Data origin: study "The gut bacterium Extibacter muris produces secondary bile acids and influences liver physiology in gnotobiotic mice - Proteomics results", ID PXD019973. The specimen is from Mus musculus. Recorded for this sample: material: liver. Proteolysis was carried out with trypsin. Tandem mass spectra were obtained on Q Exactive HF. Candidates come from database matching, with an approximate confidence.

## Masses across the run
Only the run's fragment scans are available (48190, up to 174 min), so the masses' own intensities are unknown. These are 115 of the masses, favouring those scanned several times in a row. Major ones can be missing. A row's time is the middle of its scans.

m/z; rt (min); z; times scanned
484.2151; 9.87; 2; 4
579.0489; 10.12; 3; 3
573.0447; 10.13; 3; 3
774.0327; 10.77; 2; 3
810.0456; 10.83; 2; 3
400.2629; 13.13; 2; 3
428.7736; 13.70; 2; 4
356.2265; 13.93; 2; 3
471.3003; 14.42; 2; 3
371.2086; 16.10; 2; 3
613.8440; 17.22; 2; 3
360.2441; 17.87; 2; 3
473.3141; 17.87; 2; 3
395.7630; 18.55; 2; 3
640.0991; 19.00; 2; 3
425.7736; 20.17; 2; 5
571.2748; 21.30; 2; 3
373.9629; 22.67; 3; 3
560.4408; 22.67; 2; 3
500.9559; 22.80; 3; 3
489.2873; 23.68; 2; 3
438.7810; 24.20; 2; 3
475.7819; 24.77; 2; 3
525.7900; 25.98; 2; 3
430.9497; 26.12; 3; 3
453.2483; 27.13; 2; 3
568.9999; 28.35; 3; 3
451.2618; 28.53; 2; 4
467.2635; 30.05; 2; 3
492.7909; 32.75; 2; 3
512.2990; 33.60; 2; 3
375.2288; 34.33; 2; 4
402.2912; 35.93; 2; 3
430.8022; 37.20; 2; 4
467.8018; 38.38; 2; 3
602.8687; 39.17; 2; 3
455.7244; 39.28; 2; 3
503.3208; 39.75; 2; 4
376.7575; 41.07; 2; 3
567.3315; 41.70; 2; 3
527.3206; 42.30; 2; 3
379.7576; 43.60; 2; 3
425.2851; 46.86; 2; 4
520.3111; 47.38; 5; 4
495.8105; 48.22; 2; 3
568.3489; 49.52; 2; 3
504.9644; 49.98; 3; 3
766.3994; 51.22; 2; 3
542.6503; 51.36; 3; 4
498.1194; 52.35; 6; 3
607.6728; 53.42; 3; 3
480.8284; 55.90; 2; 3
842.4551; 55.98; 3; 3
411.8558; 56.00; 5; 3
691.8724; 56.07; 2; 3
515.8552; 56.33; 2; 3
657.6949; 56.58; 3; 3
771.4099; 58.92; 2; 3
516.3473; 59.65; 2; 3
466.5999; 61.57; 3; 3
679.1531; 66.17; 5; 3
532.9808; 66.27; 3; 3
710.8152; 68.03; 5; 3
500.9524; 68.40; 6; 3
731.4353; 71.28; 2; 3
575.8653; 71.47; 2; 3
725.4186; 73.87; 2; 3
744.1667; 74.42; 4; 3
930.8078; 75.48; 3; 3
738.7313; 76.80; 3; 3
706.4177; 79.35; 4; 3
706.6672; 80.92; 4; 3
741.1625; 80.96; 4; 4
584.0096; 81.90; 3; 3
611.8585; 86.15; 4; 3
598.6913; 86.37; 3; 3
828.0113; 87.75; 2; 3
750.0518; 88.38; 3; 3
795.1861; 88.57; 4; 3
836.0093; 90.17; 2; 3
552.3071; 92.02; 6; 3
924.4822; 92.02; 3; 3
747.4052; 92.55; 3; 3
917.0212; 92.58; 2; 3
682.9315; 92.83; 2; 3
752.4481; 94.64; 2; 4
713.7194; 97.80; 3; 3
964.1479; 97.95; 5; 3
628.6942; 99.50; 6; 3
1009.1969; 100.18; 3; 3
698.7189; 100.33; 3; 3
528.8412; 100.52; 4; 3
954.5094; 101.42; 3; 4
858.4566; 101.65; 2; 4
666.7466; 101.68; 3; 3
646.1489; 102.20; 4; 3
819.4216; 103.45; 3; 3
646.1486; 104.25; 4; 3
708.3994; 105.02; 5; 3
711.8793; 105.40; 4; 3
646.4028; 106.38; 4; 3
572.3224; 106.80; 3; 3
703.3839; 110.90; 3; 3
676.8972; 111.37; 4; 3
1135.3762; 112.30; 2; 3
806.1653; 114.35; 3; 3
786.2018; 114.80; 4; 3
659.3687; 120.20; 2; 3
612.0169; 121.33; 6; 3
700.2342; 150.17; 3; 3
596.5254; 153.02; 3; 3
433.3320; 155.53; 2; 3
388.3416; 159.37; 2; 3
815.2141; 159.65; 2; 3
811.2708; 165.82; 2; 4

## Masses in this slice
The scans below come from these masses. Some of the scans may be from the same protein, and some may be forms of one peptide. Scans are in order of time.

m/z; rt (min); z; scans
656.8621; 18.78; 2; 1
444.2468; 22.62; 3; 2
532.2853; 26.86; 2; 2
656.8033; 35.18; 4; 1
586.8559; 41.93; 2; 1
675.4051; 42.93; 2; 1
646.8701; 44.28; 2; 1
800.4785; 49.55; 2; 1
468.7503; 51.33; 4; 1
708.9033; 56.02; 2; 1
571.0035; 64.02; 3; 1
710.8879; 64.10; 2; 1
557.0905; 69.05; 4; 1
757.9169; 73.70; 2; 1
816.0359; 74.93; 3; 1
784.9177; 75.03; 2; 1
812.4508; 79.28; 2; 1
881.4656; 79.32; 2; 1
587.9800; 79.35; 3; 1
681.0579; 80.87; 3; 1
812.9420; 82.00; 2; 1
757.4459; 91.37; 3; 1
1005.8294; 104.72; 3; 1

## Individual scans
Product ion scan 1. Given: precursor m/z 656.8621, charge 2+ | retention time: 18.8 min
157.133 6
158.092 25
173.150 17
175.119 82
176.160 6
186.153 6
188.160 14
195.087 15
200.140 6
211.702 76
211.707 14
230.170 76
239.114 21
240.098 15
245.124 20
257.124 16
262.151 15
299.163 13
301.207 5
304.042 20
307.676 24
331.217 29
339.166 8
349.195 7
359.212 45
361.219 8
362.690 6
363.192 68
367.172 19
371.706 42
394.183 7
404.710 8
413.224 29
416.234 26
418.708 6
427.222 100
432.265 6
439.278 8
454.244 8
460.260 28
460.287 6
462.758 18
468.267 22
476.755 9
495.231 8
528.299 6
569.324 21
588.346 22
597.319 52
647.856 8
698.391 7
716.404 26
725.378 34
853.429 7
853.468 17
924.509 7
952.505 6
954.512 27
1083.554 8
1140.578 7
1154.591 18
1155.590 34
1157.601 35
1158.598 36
First choice: [+229.1629]-ETHQQVVSR
How sure: 99%
From: Na(+)/H(+) exchange regulatory cofactor NHE-RF1 (Nherf1, P70441)
Matched peaks: 427.222 -> b5(2+), 175.119 -> y1, 230.170 -> intact tag, 363.192 -> b4(2+), 597.319 -> b3, 359.212 -> b1, 725.378 -> b4, 331.217 -> a1, 460.260 -> b2, 954.512 -> y8, 716.404 -> y6, 158.092 -> y1-NH3, 588.346 -> y5, 569.324 -> a3, 239.114 -> internal-TH, 245.124 -> y2-NH3, 367.172 -> internal-THQ, 853.468 -> y7, 257.124 -> internal-QQ, 262.151 -> y2, 476.755 -> b6(2+), 495.231 -> internal-THQQ, 647.856 -> p-H2O(2+), 361.219 -> y3, 853.429 -> b5, 698.391 -> y6-H2O, 924.509 -> a6, 394.183 -> internal-HQQ, 460.287 -> y4, 418.708 -> b5-NH3(2+), 952.505 -> b6, 432.265 -> a2

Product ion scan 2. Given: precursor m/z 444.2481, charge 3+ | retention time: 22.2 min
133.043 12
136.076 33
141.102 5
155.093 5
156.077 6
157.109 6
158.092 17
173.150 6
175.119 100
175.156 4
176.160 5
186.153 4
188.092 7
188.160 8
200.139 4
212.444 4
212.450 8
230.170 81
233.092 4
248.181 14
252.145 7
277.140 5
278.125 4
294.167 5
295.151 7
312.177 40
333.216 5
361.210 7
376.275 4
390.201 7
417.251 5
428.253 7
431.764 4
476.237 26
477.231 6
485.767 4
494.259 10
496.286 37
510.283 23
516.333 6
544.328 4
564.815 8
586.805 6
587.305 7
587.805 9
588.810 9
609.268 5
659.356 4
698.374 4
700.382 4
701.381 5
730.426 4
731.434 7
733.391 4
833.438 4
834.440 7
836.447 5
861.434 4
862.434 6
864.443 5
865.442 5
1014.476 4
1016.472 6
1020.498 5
First choice: [+229.1629]-MDK[+229.1629]GEHR
How sure: 98%
From: RNA-binding protein EWS (Ewsr1, Q61545)
Matched peaks: 175.119 -> y1, 230.170 -> intact tag, 312.177 -> y2, 476.237 -> b2, 510.283 -> b5(2+), 158.092 -> y1-NH3, 361.210 -> b1, 428.253 -> y5(2+), 295.151 -> y2-NH3, 157.109 -> y1-H2O, 294.167 -> y2-H2O, 333.216 -> a1, 417.251 -> b3(2+), 659.356 -> internal-DK[+229.1629]GE, 544.328 -> internal-K[+229.1629]GE, 485.767 -> y6(2+)

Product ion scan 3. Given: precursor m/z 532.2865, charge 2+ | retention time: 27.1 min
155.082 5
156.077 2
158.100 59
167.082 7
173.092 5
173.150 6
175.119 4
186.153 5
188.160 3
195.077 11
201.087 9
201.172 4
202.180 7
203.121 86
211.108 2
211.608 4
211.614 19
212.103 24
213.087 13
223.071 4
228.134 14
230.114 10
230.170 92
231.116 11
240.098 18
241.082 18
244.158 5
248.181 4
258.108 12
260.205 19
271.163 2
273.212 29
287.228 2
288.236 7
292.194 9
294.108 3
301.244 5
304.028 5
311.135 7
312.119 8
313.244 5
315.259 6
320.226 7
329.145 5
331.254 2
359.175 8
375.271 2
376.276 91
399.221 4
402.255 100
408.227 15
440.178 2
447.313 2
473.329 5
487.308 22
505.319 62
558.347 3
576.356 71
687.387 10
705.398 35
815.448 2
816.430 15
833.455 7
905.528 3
First choice: MVQEAEK[+229.1629]
How sure: 99%
From: Heat shock cognate 71 kDa protein (Hspa8, P63017)
Matched peaks: 230.170 -> intact tag, 376.276 -> y1, 203.121 -> a2, 576.356 -> y3, 505.319 -> y2, 705.398 -> y4, 487.308 -> y2-H2O, 240.098 -> internal-QE-H2O, 816.430 -> y5-NH3, 408.227 -> y5-H2O(2+), 228.134 -> internal-VQ, 258.108 -> internal-QE, 231.116 -> b2, 687.387 -> y4-H2O, 230.114 -> internal-QE-CO, 201.087 -> internal-EA, 359.175 -> b3, 311.135 -> internal-QEA-H2O, 833.455 -> y5, 173.092 -> internal-EA-CO, 329.145 -> internal-QEA, 558.347 -> y3-H2O, 815.448 -> y5-H2O

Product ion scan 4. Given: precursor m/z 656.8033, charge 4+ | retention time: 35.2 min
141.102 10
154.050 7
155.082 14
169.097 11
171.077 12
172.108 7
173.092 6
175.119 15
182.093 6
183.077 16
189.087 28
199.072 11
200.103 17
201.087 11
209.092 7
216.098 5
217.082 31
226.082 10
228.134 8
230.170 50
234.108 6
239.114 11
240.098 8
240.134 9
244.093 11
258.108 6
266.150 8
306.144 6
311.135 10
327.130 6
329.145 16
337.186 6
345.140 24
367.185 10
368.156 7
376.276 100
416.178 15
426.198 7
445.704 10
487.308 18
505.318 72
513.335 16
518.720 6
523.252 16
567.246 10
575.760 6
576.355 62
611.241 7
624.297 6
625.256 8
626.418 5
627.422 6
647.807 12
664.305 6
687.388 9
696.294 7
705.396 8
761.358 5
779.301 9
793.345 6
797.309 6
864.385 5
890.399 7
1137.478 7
First choice: SEQAEPPAAADTHEAGDQNEAEK[+229.1629]
How sure: 90%
From: Na(+)/H(+) exchange regulatory cofactor NHE-RF1 (Nherf1, P70441)
Matched peaks: 376.276 -> y1, 505.318 -> y2, 576.355 -> y3, 230.170 -> intact tag, 217.082 -> b2, 189.087 -> a2, 345.140 -> b3, 487.308 -> y2-H2O, 200.103 -> internal-QA, 329.145 -> internal-EQA, 523.252 -> y7-NH3(2+), 183.077 -> internal-AE-H2O, 416.178 -> b4, 239.114 -> internal-TH, 169.097 -> internal-PA, 199.072 -> b2-H2O, 244.093 -> internal-DQ, 201.087 -> internal-AE, 141.102 -> internal-PA-CO, 311.135 -> internal-EQA-H2O, 240.134 -> internal-PAA, 687.388 -> y4-H2O, 705.396 -> y4, 240.098 -> internal-EQ-H2O, 266.150 -> internal-PPA, 426.198 -> internal-QAEP, 172.108 -> internal-QA-CO, 368.156 -> internal-THE, 337.186 -> internal-PPAA, 327.130 -> b3-H2O, 173.092 -> internal-AE-CO, 258.108 -> internal-EQ, 216.098 -> internal-DQ-CO

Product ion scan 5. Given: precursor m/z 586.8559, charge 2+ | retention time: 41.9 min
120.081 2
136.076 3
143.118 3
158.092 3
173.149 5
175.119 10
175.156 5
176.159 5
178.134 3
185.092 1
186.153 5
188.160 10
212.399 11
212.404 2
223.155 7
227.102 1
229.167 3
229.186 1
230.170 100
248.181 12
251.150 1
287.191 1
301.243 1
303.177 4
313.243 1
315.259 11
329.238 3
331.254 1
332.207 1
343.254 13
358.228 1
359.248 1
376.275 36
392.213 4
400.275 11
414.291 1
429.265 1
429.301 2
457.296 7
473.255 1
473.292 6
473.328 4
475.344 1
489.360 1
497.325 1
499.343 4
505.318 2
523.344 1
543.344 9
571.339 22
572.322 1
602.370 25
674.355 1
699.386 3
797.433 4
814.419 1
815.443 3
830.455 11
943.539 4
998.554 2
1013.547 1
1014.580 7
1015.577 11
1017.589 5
First choice: [+229.1629]-LGGNPEK[+229.1629]
How sure: 99%
From: Cytoplasmic aconitate hydratase (Aco1, P28271)
Matched peaks: 230.170 -> intact tag, 376.275 -> y1, 602.370 -> y3, 571.339 -> b4, 343.254 -> b1, 315.259 -> a1, 830.455 -> y6, 400.275 -> b2, 543.344 -> a4, 457.296 -> b3, 797.433 -> b6, 699.386 -> y4-NH3, 429.301 -> a3, 505.318 -> y2, 359.248 -> y1-NH3

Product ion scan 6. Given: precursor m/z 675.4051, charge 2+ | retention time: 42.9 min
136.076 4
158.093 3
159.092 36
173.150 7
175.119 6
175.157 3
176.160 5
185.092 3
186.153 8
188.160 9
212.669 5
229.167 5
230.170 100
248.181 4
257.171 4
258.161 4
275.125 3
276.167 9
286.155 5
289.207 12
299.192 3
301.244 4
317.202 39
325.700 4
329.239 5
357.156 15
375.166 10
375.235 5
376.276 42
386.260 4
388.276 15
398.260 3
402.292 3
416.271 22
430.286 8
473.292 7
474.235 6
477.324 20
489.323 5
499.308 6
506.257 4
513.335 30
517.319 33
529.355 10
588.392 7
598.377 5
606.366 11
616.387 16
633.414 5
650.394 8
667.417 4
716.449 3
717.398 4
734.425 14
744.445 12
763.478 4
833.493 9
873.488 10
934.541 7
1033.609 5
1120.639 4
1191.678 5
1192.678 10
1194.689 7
First choice: [+229.1629]-SVTVQETK[+229.1629]
How sure: 99%
From: Kininogen-1 (Kng1, O08677)
Matched peaks: 230.170 -> intact tag, 376.276 -> y1, 317.202 -> b1, 517.319 -> b3, 416.271 -> b2, 477.324 -> y2, 616.387 -> b4, 388.276 -> a2, 734.425 -> y4, 744.445 -> b5, 289.207 -> a1, 606.366 -> y3, 873.488 -> b6, 833.493 -> y5, 934.541 -> y6, 588.392 -> a4, 499.308 -> b3-H2O, 598.377 -> b4-H2O, 1033.609 -> y7, 489.323 -> a3, 717.398 -> y4-NH3, 716.449 -> a5, 398.260 -> b2-H2O

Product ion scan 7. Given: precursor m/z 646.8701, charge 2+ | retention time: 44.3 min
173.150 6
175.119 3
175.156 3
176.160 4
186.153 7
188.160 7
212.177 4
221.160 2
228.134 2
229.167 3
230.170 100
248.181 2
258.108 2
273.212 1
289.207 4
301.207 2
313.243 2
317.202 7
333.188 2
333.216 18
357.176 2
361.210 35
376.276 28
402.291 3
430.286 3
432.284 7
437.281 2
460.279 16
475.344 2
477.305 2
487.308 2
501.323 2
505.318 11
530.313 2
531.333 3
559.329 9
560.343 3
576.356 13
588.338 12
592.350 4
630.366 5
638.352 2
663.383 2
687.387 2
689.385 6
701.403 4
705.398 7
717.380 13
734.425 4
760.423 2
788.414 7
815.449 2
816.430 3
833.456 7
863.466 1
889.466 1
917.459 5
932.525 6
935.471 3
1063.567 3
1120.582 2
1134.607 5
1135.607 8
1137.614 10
Compared with scan 3, the neutral mass is about 229.17 Da heavier. The peaks in common include scan 3's y1, y2, y3, y4 and y5. Moved by the same mass: scan 3's b2 to 460.279, b3 to 588.338.
First choice: [+229.1629]-MVQEAEK[+229.1629]
How sure: 99%
From: Heat shock cognate 71 kDa protein (Hspa8, P63017)
Matched peaks: 230.170 -> intact tag, 361.210 -> b1, 376.276 -> y1, 333.216 -> a1, 460.279 -> b2, 717.380 -> b4, 576.356 -> y3, 588.338 -> b3, 505.318 -> y2, 559.329 -> y3-NH3, 833.456 -> y5, 705.398 -> y4, 432.284 -> a2, 788.414 -> b5, 689.385 -> a4, 932.525 -> y6, 917.459 -> b6, 560.343 -> a3, 816.430 -> y5-NH3, 815.449 -> y5-H2O, 228.134 -> internal-VQ, 687.387 -> y4-H2O, 487.308 -> y2-H2O, 357.176 -> internal-VQE, 760.423 -> a5, 258.108 -> internal-QE, 638.352 -> p-NH3(2+), 889.466 -> a6

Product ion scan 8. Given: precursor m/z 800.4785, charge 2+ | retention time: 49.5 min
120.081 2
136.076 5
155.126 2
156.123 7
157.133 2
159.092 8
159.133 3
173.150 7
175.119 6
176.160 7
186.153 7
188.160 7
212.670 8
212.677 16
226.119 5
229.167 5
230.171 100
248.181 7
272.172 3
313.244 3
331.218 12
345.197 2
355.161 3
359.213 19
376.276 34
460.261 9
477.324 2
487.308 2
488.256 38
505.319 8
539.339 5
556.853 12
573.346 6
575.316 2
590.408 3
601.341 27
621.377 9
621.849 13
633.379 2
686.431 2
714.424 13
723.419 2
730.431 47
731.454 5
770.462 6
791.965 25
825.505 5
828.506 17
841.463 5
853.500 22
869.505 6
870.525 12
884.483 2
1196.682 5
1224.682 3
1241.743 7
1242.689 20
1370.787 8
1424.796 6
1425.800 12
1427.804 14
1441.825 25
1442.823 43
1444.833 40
First choice: [+229.1629]-EELLRPQEK[+229.1629]
How sure: 99%
From: Na(+)/H(+) exchange regulatory cofactor NHE-RF1 (Nherf1, P70441)
Matched peaks: 230.171 -> intact tag, 730.431 -> y4, 488.256 -> b2, 376.276 -> y1, 601.341 -> b3, 791.965 -> p-NH3(2+), 853.500 -> b5-NH3, 359.213 -> b1, 714.424 -> b4, 331.218 -> a1, 870.525 -> b5, 556.853 -> y7(2+), 460.261 -> a2, 621.377 -> y8(2+), 505.319 -> y2, 1241.743 -> y8, 573.346 -> a3, 869.505 -> y5-NH3, 226.119 -> internal-PQ, 1196.682 -> a8, 1224.682 -> b8, 355.161 -> internal-PQE, 487.308 -> y2-H2O, 633.379 -> y3, 686.431 -> a4

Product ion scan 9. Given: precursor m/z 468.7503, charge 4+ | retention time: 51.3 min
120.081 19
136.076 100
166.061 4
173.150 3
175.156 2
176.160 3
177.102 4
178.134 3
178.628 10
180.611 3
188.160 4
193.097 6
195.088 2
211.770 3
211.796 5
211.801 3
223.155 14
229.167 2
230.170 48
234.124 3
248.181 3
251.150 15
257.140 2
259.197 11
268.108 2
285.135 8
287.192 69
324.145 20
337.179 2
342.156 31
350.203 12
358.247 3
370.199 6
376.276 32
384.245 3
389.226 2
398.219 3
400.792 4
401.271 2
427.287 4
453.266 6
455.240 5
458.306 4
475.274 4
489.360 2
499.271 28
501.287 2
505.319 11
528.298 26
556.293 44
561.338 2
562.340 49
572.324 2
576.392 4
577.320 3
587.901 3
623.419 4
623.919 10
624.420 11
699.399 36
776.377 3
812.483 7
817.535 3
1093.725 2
First choice: [+229.1629]-GPN[+0.9840]GYGFHLHGEK[+229.1629]
How sure: 99%
From: Na(+)/H(+) exchange regulatory cofactor NHE-RF1 (Nherf1, P70441)
Matched peaks: 136.076 -> Y immonium, 287.192 -> b1, 562.340 -> y3, 230.170 -> intact tag, 556.293 -> b4, 699.399 -> y4, 376.276 -> y1, 342.156 -> internal-GFH, 499.271 -> b3, 528.298 -> a4, 120.081 -> F immonium, 251.150 -> internal-HL, 223.155 -> internal-HL-CO, 350.203 -> y4(2+), 505.319 -> y2, 259.197 -> a1, 285.135 -> internal-FH, 812.483 -> y5, 455.240 -> internal-GFHL, 475.274 -> y6(2+), 398.219 -> internal-FHL, 384.245 -> b2, 577.320 -> y8(2+), 776.377 -> b6, 257.140 -> internal-FH-CO, 195.088 -> internal-HG

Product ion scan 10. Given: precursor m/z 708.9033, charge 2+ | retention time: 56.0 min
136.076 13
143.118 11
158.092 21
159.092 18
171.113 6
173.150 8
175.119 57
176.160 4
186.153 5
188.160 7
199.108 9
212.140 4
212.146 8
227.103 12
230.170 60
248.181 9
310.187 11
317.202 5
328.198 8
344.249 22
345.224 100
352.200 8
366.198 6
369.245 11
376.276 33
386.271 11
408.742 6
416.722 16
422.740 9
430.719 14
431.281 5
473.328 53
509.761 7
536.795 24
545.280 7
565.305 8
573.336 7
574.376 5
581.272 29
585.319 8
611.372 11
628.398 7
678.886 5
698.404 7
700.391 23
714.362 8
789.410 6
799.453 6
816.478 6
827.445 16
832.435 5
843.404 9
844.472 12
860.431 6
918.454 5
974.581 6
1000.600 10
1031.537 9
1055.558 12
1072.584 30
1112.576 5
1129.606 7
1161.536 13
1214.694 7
First choice: [+229.1629]-RLESELDGLR
How sure: 99%
From: 3-hydroxyanthranilate 3,4-dioxygenase (Haao, Q78JT3)
Matched peaks: 345.224 -> y3, 230.170 -> intact tag, 175.119 -> y1, 1072.584 -> b7, 536.795 -> b7(2+), 700.391 -> p-NH3(2+), 158.092 -> y1-NH3, 827.445 -> b5-NH3, 1055.558 -> b7-NH3, 844.472 -> b5, 143.118 -> internal-GL-CO, 386.271 -> b1, 611.372 -> b3-NH3, 1031.537 -> y9, 422.740 -> b5(2+), 328.198 -> y3-NH3, 565.305 -> b8(2+), 573.336 -> y5, 628.398 -> b3, 698.404 -> b4-NH3, 1129.606 -> b8, 789.410 -> y7, 171.113 -> internal-GL, 816.478 -> a5, 918.454 -> y8, 1112.576 -> b8-NH3

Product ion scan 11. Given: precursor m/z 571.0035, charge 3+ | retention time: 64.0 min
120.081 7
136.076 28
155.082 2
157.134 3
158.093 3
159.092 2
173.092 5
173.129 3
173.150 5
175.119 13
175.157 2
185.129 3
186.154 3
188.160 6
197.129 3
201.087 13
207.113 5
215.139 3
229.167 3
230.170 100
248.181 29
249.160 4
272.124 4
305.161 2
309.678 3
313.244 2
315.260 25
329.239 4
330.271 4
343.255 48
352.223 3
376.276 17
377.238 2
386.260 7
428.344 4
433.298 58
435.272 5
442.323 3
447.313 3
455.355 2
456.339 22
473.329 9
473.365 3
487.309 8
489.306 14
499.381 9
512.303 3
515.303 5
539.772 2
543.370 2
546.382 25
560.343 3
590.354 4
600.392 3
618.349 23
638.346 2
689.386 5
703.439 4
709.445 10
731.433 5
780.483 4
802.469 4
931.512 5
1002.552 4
First choice: MK[+229.1629]EIAEAYLGK[+229.1629]
How sure: 90%
From: Heat shock cognate 71 kDa protein (Hspa8, P63017)
Matched peaks: 230.170 -> intact tag, 433.298 -> y2, 136.076 -> Y immonium, 546.382 -> y3, 618.349 -> b3, 376.276 -> y1, 489.306 -> b2, 709.445 -> y4, 731.433 -> b4, 931.512 -> b6, 802.469 -> b5, 703.439 -> a4, 272.124 -> internal-AEA, 1002.552 -> b7, 590.354 -> a3, 780.483 -> y5, 600.392 -> internal-K[+229.1629]EI, 309.678 -> b3(2+)

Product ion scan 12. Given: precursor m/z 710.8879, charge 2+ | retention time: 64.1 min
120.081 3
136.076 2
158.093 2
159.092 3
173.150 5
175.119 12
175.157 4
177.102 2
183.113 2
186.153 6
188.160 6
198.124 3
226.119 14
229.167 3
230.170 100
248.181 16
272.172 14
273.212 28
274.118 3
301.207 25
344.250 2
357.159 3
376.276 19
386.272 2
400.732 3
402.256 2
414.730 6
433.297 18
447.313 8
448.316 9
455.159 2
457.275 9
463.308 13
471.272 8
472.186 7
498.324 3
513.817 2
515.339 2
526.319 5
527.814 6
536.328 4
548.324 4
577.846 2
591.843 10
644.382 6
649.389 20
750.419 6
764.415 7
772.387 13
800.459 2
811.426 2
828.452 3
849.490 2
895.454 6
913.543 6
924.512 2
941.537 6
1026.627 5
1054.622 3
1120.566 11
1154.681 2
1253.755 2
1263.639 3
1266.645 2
First choice: [+229.1629]-APQMDWSK[+229.1629]
How sure: 99%
From: Na(+)/H(+) exchange regulatory cofactor NHE-RF1 (Nherf1, P70441)
Matched peaks: 230.170 -> intact tag, 273.212 -> a1, 301.207 -> b1, 649.389 -> y3, 376.276 -> y1, 463.308 -> y2, 772.387 -> b5, 1120.566 -> y7, 472.186 -> internal-PQMD, 764.415 -> y4, 895.454 -> y5, 526.319 -> b3, 498.324 -> a3, 159.092 -> W immonium, 357.159 -> internal-PQM
Likely co-fragmented peptide: [+229.1629]-RPNSGSLIQVVTTDGK[+229.1629] [z=3] - 433.297 -> y2, 548.324 -> y3, 750.419 -> y5, 828.452 -> b6, 849.490 -> y6, 941.537 -> b7, 1054.622 -> b8

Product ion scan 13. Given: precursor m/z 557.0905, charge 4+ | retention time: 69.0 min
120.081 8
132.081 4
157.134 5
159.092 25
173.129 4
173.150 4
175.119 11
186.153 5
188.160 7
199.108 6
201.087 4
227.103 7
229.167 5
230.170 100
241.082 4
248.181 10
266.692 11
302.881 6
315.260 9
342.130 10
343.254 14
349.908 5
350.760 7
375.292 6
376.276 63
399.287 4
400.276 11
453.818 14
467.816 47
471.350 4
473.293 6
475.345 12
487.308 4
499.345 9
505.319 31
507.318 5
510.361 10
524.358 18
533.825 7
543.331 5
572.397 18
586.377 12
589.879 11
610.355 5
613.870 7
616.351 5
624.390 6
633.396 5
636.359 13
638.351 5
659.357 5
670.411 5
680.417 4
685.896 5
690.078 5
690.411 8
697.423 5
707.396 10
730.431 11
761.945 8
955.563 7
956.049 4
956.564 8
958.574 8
Compared with scan 8, this peptide measures about 625.39 Da heavier. Recurring here: that scan's y1, y2 and y4.
First choice: [+229.1629]-LGVSIREELLRPQEK[+229.1629]
How sure: 99%
From: Na(+)/H(+) exchange regulatory cofactor NHE-RF1 (Nherf1, P70441)
Matched peaks: 230.170 -> intact tag, 376.276 -> y1, 505.319 -> y2, 343.254 -> b1, 586.377 -> b4, 400.276 -> b2, 730.431 -> y4, 499.345 -> b3, 315.260 -> a1, 613.870 -> b9(2+), 616.351 -> y3-NH3, 685.896 -> y9(2+), 670.411 -> b10(2+), 487.308 -> y2-H2O, 471.350 -> a3

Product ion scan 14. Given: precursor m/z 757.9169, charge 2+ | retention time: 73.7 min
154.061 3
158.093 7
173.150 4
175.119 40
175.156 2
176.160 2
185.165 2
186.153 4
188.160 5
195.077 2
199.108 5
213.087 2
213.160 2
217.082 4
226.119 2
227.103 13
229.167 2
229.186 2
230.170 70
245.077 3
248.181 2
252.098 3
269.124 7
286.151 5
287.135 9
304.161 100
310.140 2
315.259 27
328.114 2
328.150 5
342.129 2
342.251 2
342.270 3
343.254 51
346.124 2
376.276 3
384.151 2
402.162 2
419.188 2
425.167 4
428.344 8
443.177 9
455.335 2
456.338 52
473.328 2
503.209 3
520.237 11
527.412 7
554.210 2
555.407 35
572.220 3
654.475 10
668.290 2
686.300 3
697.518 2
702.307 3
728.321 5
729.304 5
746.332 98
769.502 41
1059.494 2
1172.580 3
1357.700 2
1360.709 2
First choice: [+229.1629]-LLVVDPETDER
How sure: 99%
From: Na(+)/H(+) exchange regulatory cofactor NHE-RF1 (Nherf1, P70441)
Matched peaks: 304.161 -> y2, 746.332 -> y6, 230.170 -> intact tag, 456.338 -> b2, 343.254 -> b1, 769.502 -> b5, 175.119 -> y1, 555.407 -> b3, 315.259 -> a1, 227.103 -> internal-PE, 520.237 -> y4, 654.475 -> b4, 287.135 -> y2-NH3, 443.177 -> internal-DPET, 428.344 -> a2, 158.093 -> y1-NH3, 527.412 -> a3, 729.304 -> y6-NH3, 286.151 -> y2-H2O, 728.321 -> y6-H2O, 328.150 -> internal-PET, 199.108 -> internal-PE-CO, 217.082 -> internal-TD, 1172.580 -> y10, 572.220 -> internal-PETDE, 245.077 -> internal-DE, 503.209 -> y4-NH3, 213.087 -> internal-DP, 346.124 -> internal-ETD, 213.160 -> internal-LV, 402.162 -> y3-NH3, 185.165 -> internal-LV-CO, 310.140 -> internal-PET-H2O, 1059.494 -> y9, 342.129 -> internal-DPE, 419.188 -> y3, 328.114 -> internal-ETD-H2O

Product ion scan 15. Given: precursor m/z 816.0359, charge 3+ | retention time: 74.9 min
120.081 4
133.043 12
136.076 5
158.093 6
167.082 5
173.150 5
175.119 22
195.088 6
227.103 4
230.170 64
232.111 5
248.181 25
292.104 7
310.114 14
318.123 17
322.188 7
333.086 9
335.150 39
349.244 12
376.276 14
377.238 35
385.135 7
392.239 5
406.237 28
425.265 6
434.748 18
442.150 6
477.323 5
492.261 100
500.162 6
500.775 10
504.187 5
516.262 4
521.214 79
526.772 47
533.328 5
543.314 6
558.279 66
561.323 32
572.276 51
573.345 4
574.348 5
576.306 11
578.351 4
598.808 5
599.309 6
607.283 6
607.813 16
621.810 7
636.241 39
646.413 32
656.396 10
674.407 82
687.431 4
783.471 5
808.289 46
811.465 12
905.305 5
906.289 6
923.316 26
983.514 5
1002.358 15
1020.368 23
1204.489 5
First choice: [+229.1629]-FPSLHGDC[+57.0215]VALPN[+0.9840]GDDGEC[+57.0215]R
How sure: 99%
From: Kininogen-1 (Kng1, O08677)
Matched peaks: 492.261 -> b7(2+), 674.407 -> b4, 521.214 -> y4, 230.170 -> intact tag, 572.276 -> b8(2+), 808.289 -> y7, 636.241 -> y5, 335.150 -> y2, 377.238 -> b1, 561.323 -> b3, 646.413 -> a4, 406.237 -> b5(2+), 923.316 -> y8, 1020.368 -> y9, 175.119 -> y1, 434.748 -> b6(2+), 318.123 -> y2-NH3, 1002.358 -> y9-H2O, 310.114 -> y5-NH3(2+), 133.043 -> C(cam) immonium, 811.465 -> b5, 349.244 -> a1, 656.396 -> b4-H2O, 333.086 -> internal-GDC[+57.0215], 385.135 -> internal-PN[+0.9840]GD, 621.810 -> b9(2+), 607.283 -> internal-PSLHGD, 195.088 -> internal-HG, 158.093 -> y1-NH3, 543.314 -> b3-H2O, 906.289 -> y8-NH3, 500.162 -> internal-PN[+0.9840]GDD, 983.514 -> b7, 1204.489 -> y11, 533.328 -> a3, 783.471 -> a5, 504.187 -> y4-NH3, 905.305 -> y8-H2O, 120.081 -> F immonium

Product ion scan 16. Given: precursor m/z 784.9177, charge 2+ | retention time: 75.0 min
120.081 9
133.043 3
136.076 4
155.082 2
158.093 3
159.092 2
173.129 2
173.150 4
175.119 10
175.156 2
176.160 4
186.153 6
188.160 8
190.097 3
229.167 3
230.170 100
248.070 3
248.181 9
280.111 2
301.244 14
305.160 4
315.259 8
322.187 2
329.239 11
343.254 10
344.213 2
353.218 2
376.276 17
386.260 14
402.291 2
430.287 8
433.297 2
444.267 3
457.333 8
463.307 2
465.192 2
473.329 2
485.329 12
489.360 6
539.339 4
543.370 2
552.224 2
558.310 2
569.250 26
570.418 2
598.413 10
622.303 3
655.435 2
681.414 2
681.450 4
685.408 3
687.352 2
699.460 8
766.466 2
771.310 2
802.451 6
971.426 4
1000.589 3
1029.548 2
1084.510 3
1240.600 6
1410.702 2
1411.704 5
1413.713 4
First choice: [+229.1629]-VGVLTVSDSC[+57.0215]FR
How sure: 99%
From: Gephyrin (Gphn, Q8BUV3)
Matched peaks: 230.170 -> intact tag, 569.250 -> y4, 386.260 -> b2, 301.244 -> a1, 485.329 -> b3, 329.239 -> b1, 175.119 -> y1, 598.413 -> b4, 120.081 -> F immonium, 699.460 -> b5, 457.333 -> a3, 1240.600 -> y11, 971.426 -> y8, 305.160 -> y2-NH3, 681.450 -> b5-H2O, 133.043 -> C(cam) immonium, 158.093 -> y1-NH3, 1000.589 -> b8, 1084.510 -> y9, 322.187 -> y2, 465.192 -> y3-NH3, 570.418 -> a4, 552.224 -> y4-NH3, 771.310 -> y6

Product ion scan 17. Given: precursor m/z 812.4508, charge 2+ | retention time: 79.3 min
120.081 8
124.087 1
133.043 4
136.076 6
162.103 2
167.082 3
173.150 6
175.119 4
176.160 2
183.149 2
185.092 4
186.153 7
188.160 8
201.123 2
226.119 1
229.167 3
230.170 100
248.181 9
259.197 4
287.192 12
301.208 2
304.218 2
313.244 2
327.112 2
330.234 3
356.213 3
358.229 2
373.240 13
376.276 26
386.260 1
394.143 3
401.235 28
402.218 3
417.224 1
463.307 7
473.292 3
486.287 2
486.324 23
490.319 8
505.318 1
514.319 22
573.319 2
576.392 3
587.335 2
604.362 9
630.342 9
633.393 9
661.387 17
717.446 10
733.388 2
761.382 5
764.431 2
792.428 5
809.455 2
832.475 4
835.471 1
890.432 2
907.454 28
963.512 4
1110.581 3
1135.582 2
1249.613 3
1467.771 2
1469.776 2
First choice: [+229.1629]-GNLFMDINNK[+229.1629]
How sure: 99%
From: Kininogen-1 (Kng1, O08677)
Matched peaks: 230.170 -> intact tag, 907.454 -> b6, 401.235 -> b2, 376.276 -> y1, 486.324 -> a3, 514.319 -> b3, 661.387 -> b4, 373.240 -> a2, 287.192 -> b1, 717.446 -> y4, 604.362 -> y3, 633.393 -> a4, 490.319 -> y2, 120.081 -> F immonium, 792.428 -> b5, 832.475 -> y5, 259.197 -> a1, 963.512 -> y6, 394.143 -> internal-FMD, 473.292 -> y2-NH3, 1110.581 -> y7, 890.432 -> b6-NH3, 587.335 -> y3-NH3, 764.431 -> a5

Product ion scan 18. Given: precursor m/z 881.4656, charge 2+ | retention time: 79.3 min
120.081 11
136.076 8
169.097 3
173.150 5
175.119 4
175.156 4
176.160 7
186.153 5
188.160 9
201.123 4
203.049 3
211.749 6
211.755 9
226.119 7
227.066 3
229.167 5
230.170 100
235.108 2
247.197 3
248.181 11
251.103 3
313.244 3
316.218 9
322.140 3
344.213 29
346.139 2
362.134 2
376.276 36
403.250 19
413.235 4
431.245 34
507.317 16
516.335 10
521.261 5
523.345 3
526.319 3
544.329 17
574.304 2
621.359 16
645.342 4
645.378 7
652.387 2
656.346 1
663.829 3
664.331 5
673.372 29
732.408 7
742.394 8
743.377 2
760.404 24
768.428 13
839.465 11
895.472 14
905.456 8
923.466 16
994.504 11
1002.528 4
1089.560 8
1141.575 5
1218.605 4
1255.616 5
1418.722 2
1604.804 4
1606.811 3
First choice: [+229.1629]-NSLESYAFNMK[+229.1629]
How sure: 99%
From: Heat shock cognate 71 kDa protein (Hspa8, P63017)
Matched peaks: 230.170 -> intact tag, 376.276 -> y1, 431.245 -> b2, 673.372 -> b4, 344.213 -> b1, 760.404 -> b5, 403.250 -> a2, 544.329 -> b3, 923.466 -> b6, 507.317 -> y2, 621.359 -> y3, 895.472 -> a6, 768.428 -> y4, 994.504 -> b7, 120.081 -> F immonium, 839.465 -> y5, 516.335 -> a3, 316.218 -> a1, 905.456 -> b6-H2O, 136.076 -> Y immonium, 742.394 -> b5-H2O, 1089.560 -> y7, 645.378 -> a4, 732.408 -> a5, 1255.616 -> b9, 1141.575 -> b8, 1002.528 -> y6, 413.235 -> b2-H2O, 201.123 -> internal-SL, 1218.605 -> y8, 526.319 -> b3-H2O, 251.103 -> internal-SY, 322.140 -> internal-SYA, 235.108 -> internal-YA, 1418.722 -> y10, 743.377 -> b5-NH3, 656.346 -> b4-NH3

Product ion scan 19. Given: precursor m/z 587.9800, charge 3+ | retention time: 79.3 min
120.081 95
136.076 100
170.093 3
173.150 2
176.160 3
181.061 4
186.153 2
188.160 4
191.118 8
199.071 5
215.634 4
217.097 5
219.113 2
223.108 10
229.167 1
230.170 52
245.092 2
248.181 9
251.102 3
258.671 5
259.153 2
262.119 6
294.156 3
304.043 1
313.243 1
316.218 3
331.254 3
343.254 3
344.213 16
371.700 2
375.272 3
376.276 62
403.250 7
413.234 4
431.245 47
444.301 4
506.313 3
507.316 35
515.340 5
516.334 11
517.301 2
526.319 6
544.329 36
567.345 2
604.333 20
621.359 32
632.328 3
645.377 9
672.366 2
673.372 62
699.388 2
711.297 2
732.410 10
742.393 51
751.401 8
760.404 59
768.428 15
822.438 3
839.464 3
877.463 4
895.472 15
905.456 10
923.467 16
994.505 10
Same neutral mass as scan 18, in a different charge state and at about the same time. Recurring here: that scan's b5, b6, b7, y1, y2, y3, y4 and y5.
First choice: [+229.1629]-NSLESYAFNMK[+229.1629]
How sure: 99%
From: Heat shock cognate 71 kDa protein (Hspa8, P63017)
Matched peaks: 136.076 -> Y immonium, 120.081 -> F immonium, 673.372 -> b4, 376.276 -> y1, 760.404 -> b5, 230.170 -> intact tag, 742.393 -> b5-H2O, 431.245 -> b2, 544.329 -> b3, 507.316 -> y2, 621.359 -> y3, 604.333 -> y3-NH3, 344.213 -> b1, 923.467 -> b6, 768.428 -> y4, 895.472 -> a6, 516.334 -> a3, 994.505 -> b7, 905.456 -> b6-H2O, 223.108 -> internal-SY-CO, 732.410 -> a5, 645.377 -> a4, 191.118 -> internal-AF-CO, 751.401 -> y4-NH3, 403.250 -> a2, 262.119 -> internal-FN, 526.319 -> b3-H2O, 413.234 -> b2-H2O, 251.102 -> internal-SY, 839.464 -> y5, 316.218 -> a1, 822.438 -> y5-NH3, 219.113 -> internal-AF

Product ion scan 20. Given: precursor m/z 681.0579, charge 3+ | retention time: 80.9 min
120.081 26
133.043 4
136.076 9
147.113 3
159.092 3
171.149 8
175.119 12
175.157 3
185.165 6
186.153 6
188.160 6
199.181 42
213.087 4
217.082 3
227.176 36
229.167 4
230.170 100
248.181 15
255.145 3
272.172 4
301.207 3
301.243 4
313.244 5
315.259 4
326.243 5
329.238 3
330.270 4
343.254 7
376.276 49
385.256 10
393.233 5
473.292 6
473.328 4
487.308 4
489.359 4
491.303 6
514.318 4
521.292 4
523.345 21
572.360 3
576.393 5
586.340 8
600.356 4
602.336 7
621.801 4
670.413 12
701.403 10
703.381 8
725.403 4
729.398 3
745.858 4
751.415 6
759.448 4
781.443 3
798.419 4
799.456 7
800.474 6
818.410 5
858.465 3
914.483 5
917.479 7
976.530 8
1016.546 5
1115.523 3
First choice: LLVVDK[+229.1629]ETDEFFK[+229.1629]
How sure: 99%
From: Na(+)/H(+) exchange regulatory cofactor NHE-RF1 (Nherf1, P70441)
Matched peaks: 230.170 -> intact tag, 376.276 -> y1, 199.181 -> a2, 227.176 -> b2, 120.081 -> F immonium, 523.345 -> y2, 670.413 -> y3, 701.403 -> internal-VDK[+229.1629]E, 703.381 -> internal-DK[+229.1629]ET, 602.336 -> internal-DK[+229.1629]E, 799.456 -> y4, 751.415 -> y8(2+), 914.483 -> y5, 326.243 -> b3, 781.443 -> y4-H2O, 572.360 -> internal-VDK[+229.1629], 858.465 -> y10(2+)

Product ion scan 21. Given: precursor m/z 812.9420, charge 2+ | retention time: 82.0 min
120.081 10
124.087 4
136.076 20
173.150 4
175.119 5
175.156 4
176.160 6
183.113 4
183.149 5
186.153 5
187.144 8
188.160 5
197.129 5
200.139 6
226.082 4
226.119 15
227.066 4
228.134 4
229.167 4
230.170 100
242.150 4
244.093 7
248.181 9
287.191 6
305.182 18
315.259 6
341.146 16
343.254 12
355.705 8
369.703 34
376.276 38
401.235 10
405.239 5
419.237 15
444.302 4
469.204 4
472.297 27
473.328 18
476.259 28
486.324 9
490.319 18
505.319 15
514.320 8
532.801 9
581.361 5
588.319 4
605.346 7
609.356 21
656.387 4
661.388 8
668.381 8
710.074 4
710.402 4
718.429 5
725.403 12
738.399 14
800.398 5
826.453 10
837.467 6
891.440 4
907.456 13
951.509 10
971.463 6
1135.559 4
Compared with scan 17, the neutral mass is about 0.98 Da heavier. Shared peaks include scan 17's b1, b2, b3, b4, b6, y1 and y2. Shifted by that mass: that scan's y3 to 605.346, y4 to 718.429.
First choice: [+229.1629]-GNLFMDIN[+0.9840]NK[+229.1629]
How sure: 98%
From: Kininogen-1 (Kng1, O08677)
Matched peaks: 230.170 -> intact tag, 376.276 -> y1, 490.319 -> y2, 907.456 -> b6, 120.081 -> F immonium, 401.235 -> b2, 486.324 -> a3, 514.320 -> b3, 661.388 -> b4, 605.346 -> y3, 287.191 -> b1, 718.429 -> y4, 1135.559 -> b8, 588.319 -> y3-NH3

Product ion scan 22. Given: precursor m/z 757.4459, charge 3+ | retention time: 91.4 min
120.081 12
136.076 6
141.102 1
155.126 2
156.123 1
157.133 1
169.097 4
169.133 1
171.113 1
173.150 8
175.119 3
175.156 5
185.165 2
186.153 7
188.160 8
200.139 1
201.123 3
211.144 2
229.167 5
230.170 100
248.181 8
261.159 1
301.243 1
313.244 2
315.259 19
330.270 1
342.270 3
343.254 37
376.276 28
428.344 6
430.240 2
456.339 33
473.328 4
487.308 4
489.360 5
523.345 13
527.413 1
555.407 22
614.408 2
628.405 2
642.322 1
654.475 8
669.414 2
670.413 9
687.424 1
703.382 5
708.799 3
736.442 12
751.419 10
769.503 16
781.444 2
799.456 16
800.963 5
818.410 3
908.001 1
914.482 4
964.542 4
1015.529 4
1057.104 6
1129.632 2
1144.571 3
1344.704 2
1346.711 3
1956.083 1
Compared with scan 20, this peptide measures about 229.16 Da heavier. The peaks in common include that scan's y1, y2, y3, y4, y5 and y8(2+). Shifted by that mass: scan 20's b2 to 456.339, b3 to 555.407.
First choice: [+229.1629]-LLVVDK[+229.1629]ETDEFFK[+229.1629]
How sure: 99%
From: Na(+)/H(+) exchange regulatory cofactor NHE-RF1 (Nherf1, P70441)
Matched peaks: 230.170 -> intact tag, 343.254 -> b1, 456.339 -> b2, 376.276 -> y1, 555.407 -> b3, 315.259 -> a1, 799.456 -> y4, 769.503 -> b5, 523.345 -> y2, 736.442 -> b9(2+), 120.081 -> F immonium, 751.419 -> y8(2+), 670.413 -> y3, 654.475 -> b4, 428.344 -> a2, 703.382 -> internal-DK[+229.1629]ET, 800.963 -> b10(2+), 1015.529 -> y6, 914.482 -> y5, 964.542 -> y12(2+), 487.308 -> internal-K[+229.1629]E, 1144.571 -> y7, 781.444 -> y4-H2O, 628.405 -> b7(2+), 527.413 -> a3, 908.001 -> y11(2+)

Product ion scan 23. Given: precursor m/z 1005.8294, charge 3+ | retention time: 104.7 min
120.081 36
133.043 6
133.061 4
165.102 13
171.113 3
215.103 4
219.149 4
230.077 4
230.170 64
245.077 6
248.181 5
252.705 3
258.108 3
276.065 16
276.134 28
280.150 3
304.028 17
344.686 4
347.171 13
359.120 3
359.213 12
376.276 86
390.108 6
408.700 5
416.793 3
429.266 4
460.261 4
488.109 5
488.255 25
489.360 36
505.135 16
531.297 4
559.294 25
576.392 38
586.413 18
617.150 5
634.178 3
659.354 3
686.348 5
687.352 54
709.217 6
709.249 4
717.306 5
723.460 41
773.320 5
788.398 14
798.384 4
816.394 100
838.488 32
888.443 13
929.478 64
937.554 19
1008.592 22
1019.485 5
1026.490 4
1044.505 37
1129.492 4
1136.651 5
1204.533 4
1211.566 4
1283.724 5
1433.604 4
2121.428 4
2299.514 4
First choice: [+229.1629]-EEAQEIDC[+57.0215]NDEAVFQAVDFSLK[+229.1629]
How sure: 99%
From: Kininogen-1 (Kng1, O08677)
Matched peaks: 816.394 -> b5, 376.276 -> y1, 230.170 -> intact tag, 929.478 -> b6, 687.352 -> b4, 723.460 -> y4, 576.392 -> y3, 1044.505 -> b7, 489.360 -> y2, 120.081 -> F immonium, 838.488 -> y5, 276.134 -> internal-FQ, 559.294 -> b3, 488.255 -> b2, 1008.592 -> y7, 937.554 -> y6, 505.135 -> internal-DC[+57.0215]ND, 276.065 -> internal-DC[+57.0215], 788.398 -> a5, 347.171 -> internal-FQA, 359.213 -> b1, 245.077 -> internal-DE, 390.108 -> internal-DC[+57.0215]N, 133.043 -> C(cam) immonium, 1283.724 -> y9, 1136.651 -> y8, 1204.533 -> b8, 230.077 -> internal-ND, 215.103 -> internal-VD, 1026.490 -> b7-H2O, 531.297 -> a3, 1433.604 -> b10, 460.261 -> a2, 798.384 -> b5-H2O, 258.108 -> internal-QE, 659.354 -> a4, 359.120 -> internal-NDE, 171.113 -> internal-AV

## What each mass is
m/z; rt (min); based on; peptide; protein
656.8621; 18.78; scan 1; [+229.1629]-ETHQQVVSR; Nherf1
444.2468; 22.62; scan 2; [+229.1629]-MDK[+229.1629]GEHR; Ewsr1
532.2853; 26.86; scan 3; MVQEAEK[+229.1629]; Hspa8
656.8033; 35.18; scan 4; SEQAEPPAAADTHEAGDQNEAEK[+229.1629]; Nherf1
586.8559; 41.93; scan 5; [+229.1629]-LGGNPEK[+229.1629]; Aco1
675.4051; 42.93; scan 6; [+229.1629]-SVTVQETK[+229.1629]; Kng1
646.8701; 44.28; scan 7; [+229.1629]-MVQEAEK[+229.1629]; Hspa8
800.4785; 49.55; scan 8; [+229.1629]-EELLRPQEK[+229.1629]; Nherf1
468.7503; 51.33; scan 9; [+229.1629]-GPN[+0.9840]GYGFHLHGEK[+229.1629]; Nherf1
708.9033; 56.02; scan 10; [+229.1629]-RLESELDGLR; Haao
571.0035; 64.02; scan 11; MK[+229.1629]EIAEAYLGK[+229.1629]; Hspa8
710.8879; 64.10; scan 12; [+229.1629]-APQMDWSK[+229.1629]; Nherf1
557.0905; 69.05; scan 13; [+229.1629]-LGVSIREELLRPQEK[+229.1629]; Nherf1
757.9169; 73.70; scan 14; [+229.1629]-LLVVDPETDER; Nherf1
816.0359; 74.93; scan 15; [+229.1629]-FPSLHGDC[+57.0215]VALPN[+0.9840]GDDGEC[+57.0215]R; Kng1
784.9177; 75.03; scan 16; [+229.1629]-VGVLTVSDSC[+57.0215]FR; Gphn
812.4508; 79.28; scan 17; [+229.1629]-GNLFMDINNK[+229.1629]; Kng1
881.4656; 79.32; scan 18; [+229.1629]-NSLESYAFNMK[+229.1629]; Hspa8
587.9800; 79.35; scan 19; [+229.1629]-NSLESYAFNMK[+229.1629]; Hspa8
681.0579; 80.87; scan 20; LLVVDK[+229.1629]ETDEFFK[+229.1629]; Nherf1
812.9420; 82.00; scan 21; [+229.1629]-GNLFMDIN[+0.9840]NK[+229.1629]; Kng1
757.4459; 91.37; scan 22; [+229.1629]-LLVVDK[+229.1629]ETDEFFK[+229.1629]; Nherf1
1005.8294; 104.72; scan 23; [+229.1629]-EEAQEIDC[+57.0215]NDEAVFQAVDFSLK[+229.1629]; Kng1

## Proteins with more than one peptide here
- Scans 1, 4, 8, 9, 12, 13, 14, 20 and 22: 8 peptides of Na(+)/H(+) exchange regulatory cofactor NHE-RF1 (Nherf1, P70441). These scans cover residues 20-32, 70-78, 88-98, 102-139, 223-235 and 340-347 of its 355 residues.
- Scans 3, 7, 11, 18 and 19: 3 peptides of Heat shock cognate 71 kDa protein (Hspa8, P63017). These scans cover residues 127-137, 518-524 and 540-550 of its 646 residues.
- Scans 6, 15, 17, 21 and 23: 4 peptides of Kininogen-1 (Kng1, O08677). These scans cover residues 21-42, 210-239 and 389-396 of its 661 residues.